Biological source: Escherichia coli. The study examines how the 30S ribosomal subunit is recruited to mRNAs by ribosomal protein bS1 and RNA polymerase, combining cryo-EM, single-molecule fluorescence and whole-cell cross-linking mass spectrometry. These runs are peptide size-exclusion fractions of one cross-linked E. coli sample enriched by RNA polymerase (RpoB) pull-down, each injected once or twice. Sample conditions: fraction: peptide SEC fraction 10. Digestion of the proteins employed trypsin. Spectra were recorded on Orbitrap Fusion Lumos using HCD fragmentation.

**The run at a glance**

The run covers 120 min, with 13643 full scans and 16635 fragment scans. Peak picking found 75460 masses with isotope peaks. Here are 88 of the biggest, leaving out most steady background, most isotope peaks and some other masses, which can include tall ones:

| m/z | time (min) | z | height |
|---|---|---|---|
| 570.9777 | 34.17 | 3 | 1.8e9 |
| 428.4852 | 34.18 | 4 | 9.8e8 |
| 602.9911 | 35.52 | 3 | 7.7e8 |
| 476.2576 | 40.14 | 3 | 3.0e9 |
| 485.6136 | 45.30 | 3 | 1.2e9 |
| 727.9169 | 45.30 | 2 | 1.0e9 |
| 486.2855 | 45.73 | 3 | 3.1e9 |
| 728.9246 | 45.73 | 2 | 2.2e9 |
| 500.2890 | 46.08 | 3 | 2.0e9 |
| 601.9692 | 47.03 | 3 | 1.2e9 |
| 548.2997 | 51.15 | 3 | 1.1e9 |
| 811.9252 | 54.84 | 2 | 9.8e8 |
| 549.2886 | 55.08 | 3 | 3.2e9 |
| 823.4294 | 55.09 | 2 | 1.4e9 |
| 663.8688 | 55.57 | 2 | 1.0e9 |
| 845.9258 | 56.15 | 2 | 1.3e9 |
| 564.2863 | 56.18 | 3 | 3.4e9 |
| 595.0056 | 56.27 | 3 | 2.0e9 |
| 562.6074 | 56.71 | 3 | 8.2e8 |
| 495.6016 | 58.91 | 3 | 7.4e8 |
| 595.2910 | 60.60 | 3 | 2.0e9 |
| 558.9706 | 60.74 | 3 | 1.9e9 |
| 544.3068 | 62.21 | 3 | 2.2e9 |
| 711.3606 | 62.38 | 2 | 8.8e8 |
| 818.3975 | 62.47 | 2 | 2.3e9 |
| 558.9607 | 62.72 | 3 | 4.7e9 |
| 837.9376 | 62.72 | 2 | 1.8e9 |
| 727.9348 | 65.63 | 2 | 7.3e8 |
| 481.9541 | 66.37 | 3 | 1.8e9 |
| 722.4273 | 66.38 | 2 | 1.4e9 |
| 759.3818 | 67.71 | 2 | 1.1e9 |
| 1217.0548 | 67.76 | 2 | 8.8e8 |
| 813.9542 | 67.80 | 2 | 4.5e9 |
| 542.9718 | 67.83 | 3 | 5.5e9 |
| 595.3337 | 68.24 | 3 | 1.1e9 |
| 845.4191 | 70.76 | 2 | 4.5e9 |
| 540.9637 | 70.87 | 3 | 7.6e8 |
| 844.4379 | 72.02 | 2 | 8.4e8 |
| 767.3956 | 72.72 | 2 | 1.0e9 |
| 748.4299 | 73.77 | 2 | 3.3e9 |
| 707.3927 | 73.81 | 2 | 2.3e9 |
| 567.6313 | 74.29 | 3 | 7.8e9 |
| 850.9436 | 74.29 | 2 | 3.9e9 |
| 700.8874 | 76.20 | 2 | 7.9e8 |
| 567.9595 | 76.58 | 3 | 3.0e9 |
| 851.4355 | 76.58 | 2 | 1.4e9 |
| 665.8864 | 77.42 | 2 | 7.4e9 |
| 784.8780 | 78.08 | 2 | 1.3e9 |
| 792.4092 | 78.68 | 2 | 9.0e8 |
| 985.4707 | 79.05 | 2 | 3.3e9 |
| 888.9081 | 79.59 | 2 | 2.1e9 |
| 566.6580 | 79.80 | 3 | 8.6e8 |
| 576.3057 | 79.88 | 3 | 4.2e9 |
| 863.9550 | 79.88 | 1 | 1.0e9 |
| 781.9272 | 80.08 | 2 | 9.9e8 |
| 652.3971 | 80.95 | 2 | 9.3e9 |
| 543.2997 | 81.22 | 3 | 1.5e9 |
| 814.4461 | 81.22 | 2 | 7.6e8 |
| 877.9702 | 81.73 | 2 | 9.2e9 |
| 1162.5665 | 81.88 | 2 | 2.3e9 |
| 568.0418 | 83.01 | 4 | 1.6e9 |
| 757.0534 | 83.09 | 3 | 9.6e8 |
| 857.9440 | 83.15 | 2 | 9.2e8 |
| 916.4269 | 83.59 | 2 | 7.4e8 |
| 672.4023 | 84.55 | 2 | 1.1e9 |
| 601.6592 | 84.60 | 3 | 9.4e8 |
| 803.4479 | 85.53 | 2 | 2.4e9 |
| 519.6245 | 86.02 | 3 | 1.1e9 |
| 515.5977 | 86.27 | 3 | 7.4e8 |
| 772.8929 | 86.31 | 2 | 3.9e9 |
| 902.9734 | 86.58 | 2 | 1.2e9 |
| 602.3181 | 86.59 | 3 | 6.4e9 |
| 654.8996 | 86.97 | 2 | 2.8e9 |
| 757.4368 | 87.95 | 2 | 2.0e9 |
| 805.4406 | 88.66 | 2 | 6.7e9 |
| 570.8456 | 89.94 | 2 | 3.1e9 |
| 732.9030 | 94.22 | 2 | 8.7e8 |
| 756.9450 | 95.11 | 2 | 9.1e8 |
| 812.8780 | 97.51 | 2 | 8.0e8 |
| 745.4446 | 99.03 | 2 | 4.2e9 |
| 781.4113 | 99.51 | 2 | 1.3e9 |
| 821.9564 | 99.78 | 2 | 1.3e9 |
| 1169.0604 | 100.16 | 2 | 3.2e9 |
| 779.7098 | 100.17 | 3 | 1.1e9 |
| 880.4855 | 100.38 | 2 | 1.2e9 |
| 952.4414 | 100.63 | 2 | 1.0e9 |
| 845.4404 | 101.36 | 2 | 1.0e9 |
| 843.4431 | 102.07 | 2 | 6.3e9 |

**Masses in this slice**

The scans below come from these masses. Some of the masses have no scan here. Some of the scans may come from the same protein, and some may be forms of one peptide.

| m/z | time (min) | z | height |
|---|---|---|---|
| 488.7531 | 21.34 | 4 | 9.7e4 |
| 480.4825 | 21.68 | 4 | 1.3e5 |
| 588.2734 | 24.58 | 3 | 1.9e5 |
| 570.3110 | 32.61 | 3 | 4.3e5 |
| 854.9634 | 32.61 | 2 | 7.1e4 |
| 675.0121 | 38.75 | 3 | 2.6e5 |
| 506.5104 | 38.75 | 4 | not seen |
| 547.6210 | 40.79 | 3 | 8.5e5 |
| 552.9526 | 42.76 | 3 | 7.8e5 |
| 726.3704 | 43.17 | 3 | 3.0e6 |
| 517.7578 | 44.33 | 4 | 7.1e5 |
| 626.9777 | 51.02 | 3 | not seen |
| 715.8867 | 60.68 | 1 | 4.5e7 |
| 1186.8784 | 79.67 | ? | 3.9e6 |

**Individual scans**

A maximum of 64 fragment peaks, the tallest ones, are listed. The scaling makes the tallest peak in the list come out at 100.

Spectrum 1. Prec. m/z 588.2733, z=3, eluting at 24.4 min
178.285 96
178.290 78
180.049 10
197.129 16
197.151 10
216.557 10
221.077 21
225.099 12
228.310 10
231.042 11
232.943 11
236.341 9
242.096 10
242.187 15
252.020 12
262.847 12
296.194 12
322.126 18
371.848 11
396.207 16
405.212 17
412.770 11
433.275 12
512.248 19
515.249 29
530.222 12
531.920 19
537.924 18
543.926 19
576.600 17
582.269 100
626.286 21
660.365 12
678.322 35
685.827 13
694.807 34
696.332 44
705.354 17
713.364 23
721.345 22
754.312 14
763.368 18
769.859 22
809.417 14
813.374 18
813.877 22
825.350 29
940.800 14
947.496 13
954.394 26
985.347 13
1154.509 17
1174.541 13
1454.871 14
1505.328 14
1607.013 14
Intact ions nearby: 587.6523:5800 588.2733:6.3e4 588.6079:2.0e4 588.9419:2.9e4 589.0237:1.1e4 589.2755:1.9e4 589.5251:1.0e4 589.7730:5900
First choice: HSVSTPSLEASHHATSD
Confidence: firm
From: HTH-type transcriptional regulator GalR (galR, P03024)
Fragment assignments: {"y2": 221.08, "b2": 225.10, "y3": 322.13, "b8-H2O++": 396.21, "b8++": 405.21, "b5": 512.25, "y5": 530.22, "precursor-H2O+++": 582.27, "y12++": 626.29, "b7-H2O": 678.32, "b13++": 685.83, "b7": 696.33, "b14++": 721.35, "y7": 754.31, "y15++": 769.86, "b8": 809.42, "y16++": 813.37, "y16++ 13C": 813.88, "y8": 825.35, "y9": 954.39, "y11": 1154.51}

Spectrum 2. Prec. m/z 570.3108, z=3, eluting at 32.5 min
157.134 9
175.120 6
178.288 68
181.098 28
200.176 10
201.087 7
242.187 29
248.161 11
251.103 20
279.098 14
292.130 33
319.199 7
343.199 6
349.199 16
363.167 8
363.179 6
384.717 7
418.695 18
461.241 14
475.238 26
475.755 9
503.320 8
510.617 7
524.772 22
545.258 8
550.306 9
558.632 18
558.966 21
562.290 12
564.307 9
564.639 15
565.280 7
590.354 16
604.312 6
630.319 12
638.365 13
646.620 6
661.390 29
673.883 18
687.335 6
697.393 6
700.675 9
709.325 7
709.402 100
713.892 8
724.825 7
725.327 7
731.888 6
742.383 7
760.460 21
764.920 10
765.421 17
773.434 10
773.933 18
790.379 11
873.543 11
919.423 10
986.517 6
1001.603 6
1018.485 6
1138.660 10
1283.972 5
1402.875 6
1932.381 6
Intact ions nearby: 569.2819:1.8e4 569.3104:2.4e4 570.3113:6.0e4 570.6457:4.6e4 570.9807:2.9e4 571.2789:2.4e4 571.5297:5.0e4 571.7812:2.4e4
First choice: YQAAHHQLVASALATK
Confidence: firm
From: 6-phospho-beta-glucosidase AscB (ascB, P24240)
Fragment assignments: {"y2": 248.16, "b2": 292.13, "y3": 319.20, "int(ASAL)": 343.20, "b3": 363.17, "b7++": 418.70, "b8++": 475.24, "y5": 503.32, "b9++": 524.77, "precursor-H2O+++": 564.31, "precursor-NH3+++": 564.64, "y6": 590.35, "b12-H2O++": 630.32, "y12++": 638.37, "y7": 661.39, "y13++": 673.88, "y14++": 709.40, "y8": 760.46, "y15-NH3++": 764.92, "y15-NH3++ 13C": 765.42, "y15++": 773.43, "y15++ 13C": 773.93, "y9": 873.54, "y10": 1001.60, "y11": 1138.66}

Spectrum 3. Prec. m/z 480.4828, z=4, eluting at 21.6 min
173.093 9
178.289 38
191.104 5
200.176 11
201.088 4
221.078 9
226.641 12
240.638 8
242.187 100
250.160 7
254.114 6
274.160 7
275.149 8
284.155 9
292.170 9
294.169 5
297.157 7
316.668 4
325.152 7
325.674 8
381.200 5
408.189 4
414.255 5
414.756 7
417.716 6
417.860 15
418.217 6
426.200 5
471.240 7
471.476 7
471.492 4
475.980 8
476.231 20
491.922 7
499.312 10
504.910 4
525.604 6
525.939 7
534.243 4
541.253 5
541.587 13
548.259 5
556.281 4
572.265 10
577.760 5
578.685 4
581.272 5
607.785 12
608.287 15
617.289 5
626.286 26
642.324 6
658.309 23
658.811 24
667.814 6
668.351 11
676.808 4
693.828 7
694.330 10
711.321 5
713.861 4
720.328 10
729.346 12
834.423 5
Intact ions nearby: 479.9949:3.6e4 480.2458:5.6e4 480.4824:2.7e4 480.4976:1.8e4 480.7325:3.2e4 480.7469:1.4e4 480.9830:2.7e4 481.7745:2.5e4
Compared with scan 1, the neutral mass is about 156.10 Da heavier. The peaks in common include scan 1's y2 and y12++. Moved by the same mass: scan 1's b2 to 381.20 (b3 here), b5 to 668.35 (b6 here).
First choice: RHSVSTPSLEASHHATSD
Confidence: firm
From: HTH-type transcriptional regulator GalR (galR, P03024)
Fragment assignments: {"b3++": 191.10, "y2": 221.08, "b4++": 240.64, "b5-H2O++": 275.15, "b5++": 284.16, "b2": 294.17, "b6-H2O++": 325.67, "b3": 381.20, "b8-H2O++": 417.72, "y12+++": 417.86, "b12+++": 418.22, "precursor-H2O++++": 475.98, "precursor-NH3++++": 476.23, "y10++": 534.24, "y11++": 577.76, "y12++": 626.29, "b6": 668.35, "y13++": 676.81, "y14-H2O++": 711.32, "y14++": 720.33, "b8-H2O": 834.42}

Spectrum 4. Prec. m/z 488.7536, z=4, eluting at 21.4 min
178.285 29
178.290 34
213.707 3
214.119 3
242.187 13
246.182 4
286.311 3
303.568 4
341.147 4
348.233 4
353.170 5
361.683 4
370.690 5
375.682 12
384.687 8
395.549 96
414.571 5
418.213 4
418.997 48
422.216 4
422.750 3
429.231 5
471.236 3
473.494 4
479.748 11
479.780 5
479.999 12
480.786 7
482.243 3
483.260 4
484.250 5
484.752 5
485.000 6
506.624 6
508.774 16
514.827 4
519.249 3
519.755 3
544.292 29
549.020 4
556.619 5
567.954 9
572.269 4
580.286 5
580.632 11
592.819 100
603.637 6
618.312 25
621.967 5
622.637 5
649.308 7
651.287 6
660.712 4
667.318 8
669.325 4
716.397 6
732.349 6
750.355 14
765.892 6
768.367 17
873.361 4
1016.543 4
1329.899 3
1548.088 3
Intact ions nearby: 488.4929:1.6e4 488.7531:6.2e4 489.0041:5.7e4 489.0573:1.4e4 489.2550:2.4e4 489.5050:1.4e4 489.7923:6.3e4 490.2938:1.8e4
First choice: VNAHGTSTPAGDKAEAQAVK
Confidence: firm
From: 3-oxoacyl-[acyl-carrier-protein] synthase 2 (fabF, P0AAI7)
Fragment assignments: {"b2": 214.12, "y2": 246.18, "int(PAGD)": 341.15, "b8-H2O++": 375.68, "b8++": 384.69, "y12+++": 395.55, "b4": 422.22, "y8++": 422.75, "y13+++": 429.23, "precursor-H2O++++": 484.25, "y10++": 508.77, "y11++": 544.29, "y17+++": 556.62, "b6": 580.29, "y12++": 592.82, "y19+++": 618.31, "b7-H2O": 649.31, "b7": 667.32, "y7": 716.40, "b8-H2O": 750.36, "y16++": 765.89, "b8": 768.37, "y10": 1016.54}

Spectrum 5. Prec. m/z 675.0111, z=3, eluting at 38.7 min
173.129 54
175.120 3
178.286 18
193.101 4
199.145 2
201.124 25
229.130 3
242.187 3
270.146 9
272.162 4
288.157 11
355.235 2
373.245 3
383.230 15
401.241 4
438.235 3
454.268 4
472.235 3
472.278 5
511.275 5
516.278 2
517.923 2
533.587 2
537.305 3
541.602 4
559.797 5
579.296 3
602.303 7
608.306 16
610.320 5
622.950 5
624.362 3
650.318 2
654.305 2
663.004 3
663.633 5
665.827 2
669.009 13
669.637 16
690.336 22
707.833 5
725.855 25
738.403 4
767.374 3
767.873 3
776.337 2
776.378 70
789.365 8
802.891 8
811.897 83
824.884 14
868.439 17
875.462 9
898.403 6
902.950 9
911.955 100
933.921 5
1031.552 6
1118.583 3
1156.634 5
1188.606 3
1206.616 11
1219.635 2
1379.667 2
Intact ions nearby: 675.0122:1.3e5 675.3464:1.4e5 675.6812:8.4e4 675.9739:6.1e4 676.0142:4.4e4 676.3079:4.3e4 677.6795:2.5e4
First choice: SISIATAC[Carbamidomethyl]TSGVHNIGHAAR
Confidence: firm
From: 3-oxoacyl-[acyl-carrier-protein] synthase 2 (fabF, P0AAI7)
Fragment assignments: {"a2": 173.13, "y1": 175.12, "b2": 201.12, "y2-NH3": 229.13, "b3-H2O": 270.15, "int(SIA)": 272.16, "b3": 288.16, "a4": 373.25, "b4-H2O": 383.23, "b4": 401.24, "y8++": 438.24, "b5-H2O": 454.27, "b5": 472.28, "y5": 511.28, "y10++": 516.28, "y11++": 559.80, "y17+++": 579.30, "y18+++": 608.31, "y12++": 610.32, "y6": 624.36, "precursor-H2O+++": 669.01, "y13++": 690.34, "y14++": 725.86, "y7": 738.40, "y15-H2O++": 767.37, "y15-H2O++ 13C": 767.87, "y15++": 776.38, "y16-H2O++": 802.89, "y16++": 811.90, "y17++": 868.44, "y8": 875.46, "y18-H2O++": 902.95, "y18++": 911.96, "y10": 1031.55, "y11": 1118.58, "y12": 1219.64, "y13": 1379.67}

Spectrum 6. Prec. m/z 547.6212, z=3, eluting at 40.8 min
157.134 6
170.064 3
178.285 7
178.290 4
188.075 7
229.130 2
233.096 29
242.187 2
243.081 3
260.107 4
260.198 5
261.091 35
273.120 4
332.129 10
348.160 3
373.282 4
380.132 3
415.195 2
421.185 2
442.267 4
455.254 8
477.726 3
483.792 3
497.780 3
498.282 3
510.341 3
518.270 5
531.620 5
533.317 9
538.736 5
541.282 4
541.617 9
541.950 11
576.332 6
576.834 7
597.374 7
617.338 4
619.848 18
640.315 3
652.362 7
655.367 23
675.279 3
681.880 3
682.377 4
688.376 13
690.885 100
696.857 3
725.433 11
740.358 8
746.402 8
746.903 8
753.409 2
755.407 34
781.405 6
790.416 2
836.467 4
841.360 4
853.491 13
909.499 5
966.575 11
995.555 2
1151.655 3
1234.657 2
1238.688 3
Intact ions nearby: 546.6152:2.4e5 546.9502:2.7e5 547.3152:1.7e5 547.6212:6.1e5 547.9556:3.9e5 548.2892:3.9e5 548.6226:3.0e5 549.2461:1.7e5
First choice: MQ[Deamidated]AASGQLQQSHLLK
Confidence: firm
From: Large ribosomal subunit protein uL29 (rpmC, P0A7M8)
Fragment assignments: {"a2": 233.10, "y2-H2O": 242.19, "b2-H2O": 243.08, "y2": 260.20, "b2": 261.09, "int(SGQ)": 273.12, "b3": 332.13, "y3": 373.28, "y8++": 483.79, "y4": 510.34, "precursor-H2O+++": 541.62, "precursor-NH3+++": 541.95, "y10++": 576.33, "y10++ 13C": 576.83, "y5": 597.37, "y11++": 619.85, "y12++": 655.37, "b7": 675.28, "y13-H2O++": 681.88, "y13-NH3++": 682.38, "y13++": 690.89, "y6": 725.43, "y14-H2O++": 746.40, "y14-H2O++ 13C": 746.90, "y14++": 755.41, "y7-NH3": 836.47, "y7": 853.49, "y8": 966.58, "y10": 1151.66, "y11": 1238.69}

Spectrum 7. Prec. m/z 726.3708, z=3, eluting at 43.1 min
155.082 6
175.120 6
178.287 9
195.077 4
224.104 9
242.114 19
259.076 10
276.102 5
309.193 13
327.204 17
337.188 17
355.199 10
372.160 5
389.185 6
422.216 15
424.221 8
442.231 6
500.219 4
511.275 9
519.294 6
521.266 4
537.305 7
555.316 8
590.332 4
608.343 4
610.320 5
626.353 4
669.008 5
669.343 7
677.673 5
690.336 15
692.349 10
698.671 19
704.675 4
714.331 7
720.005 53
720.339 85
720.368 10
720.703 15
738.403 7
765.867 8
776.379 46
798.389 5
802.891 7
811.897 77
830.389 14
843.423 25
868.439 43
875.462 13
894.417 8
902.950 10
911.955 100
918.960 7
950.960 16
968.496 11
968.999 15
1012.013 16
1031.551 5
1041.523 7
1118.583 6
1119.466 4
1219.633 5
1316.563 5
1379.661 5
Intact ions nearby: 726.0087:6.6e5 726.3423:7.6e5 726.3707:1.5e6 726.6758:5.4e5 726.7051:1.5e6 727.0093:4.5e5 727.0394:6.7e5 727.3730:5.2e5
Relative to scan 5, the neutral mass is about 154.08 Da heavier. The peaks in common include scan 5's y12, y12++, y13, y13++, y15++, y16++, y17++ and y18++. Moved by the same mass: scan 5's b2 to 355.20 (b4 here), b3 to 442.23 (b5 here), b4 to 555.32 (b6 here), b5 to 626.35 (b7 here).
First choice: GPSISIATAC[Carbamidomethyl]TSGVHNIGHAAR
Confidence: firm
From: 3-oxoacyl-[acyl-carrier-protein] synthase 2 (fabF, P0AAI7)
Fragment assignments: {"b2": 155.08, "y1": 175.12, "b3-H2O": 224.10, "b3": 242.11, "a4": 327.20, "b4-H2O": 337.19, "b4": 355.20, "int(HNIG)": 422.22, "b5-H2O": 424.22, "b5": 442.23, "y5": 511.28, "b6-H2O": 537.31, "b6": 555.32, "b7-H2O": 608.34, "y12++": 610.32, "b7": 626.35, "y13++": 690.34, "precursor-H2O+++": 720.37, "precursor-H2O+++ 13C": 720.70, "y7": 738.40, "y15++": 776.38, "y16-H2O++": 802.89, "y16++": 811.90, "y17++": 868.44, "y8": 875.46, "y18-H2O++": 902.95, "y18++": 911.96, "y19++": 968.50, "y19++ 13C": 969.00, "y20++": 1012.01, "y10": 1031.55, "y11": 1118.58, "y12": 1219.63, "y13": 1379.66}

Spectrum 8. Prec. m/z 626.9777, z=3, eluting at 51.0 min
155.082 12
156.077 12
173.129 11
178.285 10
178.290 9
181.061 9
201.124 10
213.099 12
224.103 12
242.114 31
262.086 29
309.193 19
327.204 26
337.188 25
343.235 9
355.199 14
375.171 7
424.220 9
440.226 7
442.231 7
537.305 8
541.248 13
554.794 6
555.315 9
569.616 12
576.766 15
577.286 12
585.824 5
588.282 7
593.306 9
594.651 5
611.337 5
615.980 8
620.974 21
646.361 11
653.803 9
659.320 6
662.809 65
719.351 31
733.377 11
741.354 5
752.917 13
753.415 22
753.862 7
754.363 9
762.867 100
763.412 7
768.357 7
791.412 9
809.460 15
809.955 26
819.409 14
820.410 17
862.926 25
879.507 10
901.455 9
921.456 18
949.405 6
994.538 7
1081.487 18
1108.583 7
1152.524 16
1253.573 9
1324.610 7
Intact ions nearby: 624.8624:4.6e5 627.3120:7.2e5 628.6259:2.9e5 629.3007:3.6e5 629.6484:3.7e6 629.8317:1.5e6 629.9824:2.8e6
Against scan 7, the neutral mass is about 298.18 Da lighter. Recurring here: scan 7's b2, b3, b4, b5 and b6. Moved by the same mass: scan 7's y5 to 213.10 (y2 here), y7 to 440.23 (y4 here), y8 to 577.29 (y5 here), y10 to 733.38 (y7 here), y11 to 820.41 (y8 here).
First choice: GPSISIATAC[Carbamidomethyl]TSGVHNIGH
Confidence: firm
From: 3-oxoacyl-[acyl-carrier-protein] synthase 2 (fabF, P0AAI7)
Fragment assignments: {"b2": 155.08, "y1": 156.08, "int(SI-CO)": 173.13, "int(SI)": 201.12, "y2": 213.10, "b3-H2O": 224.10, "b3": 242.11, "int(C[Carbamidomethyl]T)": 262.09, "a4": 327.20, "b4-H2O": 337.19, "b4": 355.20, "b5-H2O": 424.22, "y4": 440.23, "b5": 442.23, "b6-H2O": 537.31, "y10++": 541.25, "b6": 555.32, "y11++": 576.77, "y5": 577.29, "precursor-H2O+++": 620.97, "y13-H2O++": 653.80, "y13++": 662.81, "y14++": 719.35, "y7": 733.38, "y15-H2O++": 753.86, "y15-H2O++ 13C": 754.36, "y15++": 762.87, "y16++": 819.41, "y8": 820.41, "y17++": 862.93, "y9": 921.46, "y10": 1081.49, "y11": 1152.52, "y12": 1253.57, "y13": 1324.61}

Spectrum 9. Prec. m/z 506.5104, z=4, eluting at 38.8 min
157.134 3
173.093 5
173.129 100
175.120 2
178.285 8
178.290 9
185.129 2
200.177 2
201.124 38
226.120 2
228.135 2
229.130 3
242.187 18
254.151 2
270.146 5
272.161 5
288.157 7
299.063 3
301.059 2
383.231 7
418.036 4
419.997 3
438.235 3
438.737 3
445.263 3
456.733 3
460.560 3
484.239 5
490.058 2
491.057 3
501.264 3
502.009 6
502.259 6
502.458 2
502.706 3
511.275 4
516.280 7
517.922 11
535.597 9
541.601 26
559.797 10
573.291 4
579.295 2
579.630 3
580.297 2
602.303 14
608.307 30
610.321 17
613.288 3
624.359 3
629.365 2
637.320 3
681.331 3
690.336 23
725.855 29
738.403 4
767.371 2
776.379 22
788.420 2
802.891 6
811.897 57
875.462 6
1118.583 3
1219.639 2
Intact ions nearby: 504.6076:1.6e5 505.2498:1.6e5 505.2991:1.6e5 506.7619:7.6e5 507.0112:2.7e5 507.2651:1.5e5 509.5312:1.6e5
Same neutral mass as scan 5, at another charge and at about the same time. Recurring here: that scan's y12, y12++, y13++, y14++, y15++, y16++, y17+++ and y18+++.
First choice: SISIATAC[Carbamidomethyl]TSGVHNIGHAAR
Confidence: firm
From: 3-oxoacyl-[acyl-carrier-protein] synthase 2 (fabF, P0AAI7)
Fragment assignments: {"int(IA-CO)": 157.13, "int(AT)": 173.09, "a2": 173.13, "y1": 175.12, "int(IA)": 185.13, "b2": 201.12, "int(NI)": 228.14, "y2-NH3": 229.13, "int(SIA-H2O)": 254.15, "b3-H2O": 270.15, "int(SIA)": 272.16, "b3": 288.16, "b4-H2O": 383.23, "y8++": 438.24, "y8++ 13C": 438.74, "y13+++": 460.56, "y14+++": 484.24, "precursor-H2O++++": 502.01, "precursor-NH3++++": 502.26, "y5": 511.28, "y10++": 516.28, "y15+++": 517.92, "y16+++": 541.60, "y11++": 559.80, "y17+++": 579.30, "y17+++ 13C": 579.63, "y18+++": 608.31, "y12++": 610.32, "y6": 624.36, "y13-H2O++": 681.33, "y13++": 690.34, "y14++": 725.86, "y7": 738.40, "y15-H2O++": 767.37, "y15++": 776.38, "y16-H2O++": 802.89, "y16++": 811.90, "y8": 875.46, "y11": 1118.58, "y12": 1219.64}

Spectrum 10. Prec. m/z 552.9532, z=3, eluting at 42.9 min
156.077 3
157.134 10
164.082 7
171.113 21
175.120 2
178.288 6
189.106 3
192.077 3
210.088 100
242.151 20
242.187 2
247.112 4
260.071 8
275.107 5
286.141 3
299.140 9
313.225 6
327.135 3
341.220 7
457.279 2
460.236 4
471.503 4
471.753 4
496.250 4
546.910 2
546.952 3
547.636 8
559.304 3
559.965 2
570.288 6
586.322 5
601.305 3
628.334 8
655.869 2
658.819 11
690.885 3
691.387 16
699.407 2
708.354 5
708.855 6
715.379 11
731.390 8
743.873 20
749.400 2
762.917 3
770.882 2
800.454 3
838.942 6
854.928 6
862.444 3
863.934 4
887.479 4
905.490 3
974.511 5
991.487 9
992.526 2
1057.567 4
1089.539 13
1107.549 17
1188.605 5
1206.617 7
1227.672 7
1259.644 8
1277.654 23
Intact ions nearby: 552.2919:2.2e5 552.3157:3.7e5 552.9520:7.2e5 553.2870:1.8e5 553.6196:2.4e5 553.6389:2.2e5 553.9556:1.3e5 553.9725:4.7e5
First choice: unassigned

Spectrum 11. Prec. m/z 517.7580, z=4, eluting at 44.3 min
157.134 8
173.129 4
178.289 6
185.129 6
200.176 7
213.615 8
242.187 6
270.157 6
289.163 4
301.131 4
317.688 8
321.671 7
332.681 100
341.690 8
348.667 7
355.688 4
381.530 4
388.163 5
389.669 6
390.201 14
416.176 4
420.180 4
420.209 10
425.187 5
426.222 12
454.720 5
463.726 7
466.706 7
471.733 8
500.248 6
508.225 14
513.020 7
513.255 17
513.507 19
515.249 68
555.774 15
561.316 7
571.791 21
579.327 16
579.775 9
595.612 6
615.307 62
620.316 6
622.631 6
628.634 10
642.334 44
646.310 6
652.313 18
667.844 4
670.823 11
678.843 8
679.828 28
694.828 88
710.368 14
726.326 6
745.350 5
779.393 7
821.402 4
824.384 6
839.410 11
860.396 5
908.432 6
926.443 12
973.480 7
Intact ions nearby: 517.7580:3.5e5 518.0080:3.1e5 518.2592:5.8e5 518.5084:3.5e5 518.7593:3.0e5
First choice: LAVHSAMESLSYHPNANAR
Confidence: firm
From: HTH-type transcriptional regulator GalR (galR, P03024)
Fragment assignments: {"a2": 157.13, "b2": 185.13, "int(YH)": 301.13, "y6++": 321.67, "b7++": 355.69, "y10+++": 381.53, "int(SYH)": 388.16, "y7++": 390.20, "b8++": 420.21, "b9-H2O++": 454.72, "b9++": 463.73, "y8++": 471.73, "precursor-H2O++++": 513.26, "precursor-NH3++++": 513.51, "y9++": 515.25, "b6-H2O": 561.32, "y10++": 571.79, "b6": 579.33, "y16+++": 595.61, "y11++": 615.31, "y17+++": 628.63, "y6": 642.33, "y18+++": 652.31, "y12-H2O++": 670.82, "y12++": 679.83, "b7": 710.37, "y13++": 745.35, "y7": 779.39, "b8-H2O": 821.40, "y15++": 824.38, "b8": 839.41, "b9-H2O": 908.43, "b9": 926.44}

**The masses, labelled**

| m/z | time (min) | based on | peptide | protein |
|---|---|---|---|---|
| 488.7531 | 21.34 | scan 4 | VNAHGTSTPAGDKAEAQAVK | fabF |
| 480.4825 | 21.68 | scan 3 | RHSVSTPSLEASHHATSD | galR |
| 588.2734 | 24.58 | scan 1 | HSVSTPSLEASHHATSD | galR |
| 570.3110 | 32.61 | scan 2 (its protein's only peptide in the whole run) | YQAAHHQLVASALATK | ascB (rests on one peptide) |
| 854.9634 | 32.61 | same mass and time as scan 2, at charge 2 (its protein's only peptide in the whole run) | YQAAHHQLVASALATK | ascB (rests on one peptide) |
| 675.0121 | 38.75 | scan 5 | SISIATAC[Carbamidomethyl]TSGVHNIGHAAR | fabF |
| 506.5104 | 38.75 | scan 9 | SISIATAC[Carbamidomethyl]TSGVHNIGHAAR | fabF |
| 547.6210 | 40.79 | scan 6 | MQ[Deamidated]AASGQLQQSHLLK | rpmC |
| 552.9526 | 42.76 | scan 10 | unassigned | - |
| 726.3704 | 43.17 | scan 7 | GPSISIATAC[Carbamidomethyl]TSGVHNIGHAAR | fabF |
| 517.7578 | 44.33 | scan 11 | LAVHSAMESLSYHPNANAR | galR |
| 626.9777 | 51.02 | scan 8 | GPSISIATAC[Carbamidomethyl]TSGVHNIGH | fabF |
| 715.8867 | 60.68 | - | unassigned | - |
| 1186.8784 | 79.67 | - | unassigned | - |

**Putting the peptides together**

- Scans 1, 3 and 11: 3 peptides of HTH-type transcriptional regulator GalR (galR, P03024). These scans cover residues 34-52 and 326-343 of its 343 residues.
- Scans 4, 5, 7, 8 and 9: 4 peptides of 3-oxoacyl-[acyl-carrier-protein] synthase 2 (fabF, P0AAI7). These scans cover residues 155-176 and 301-320 of its 413 residues.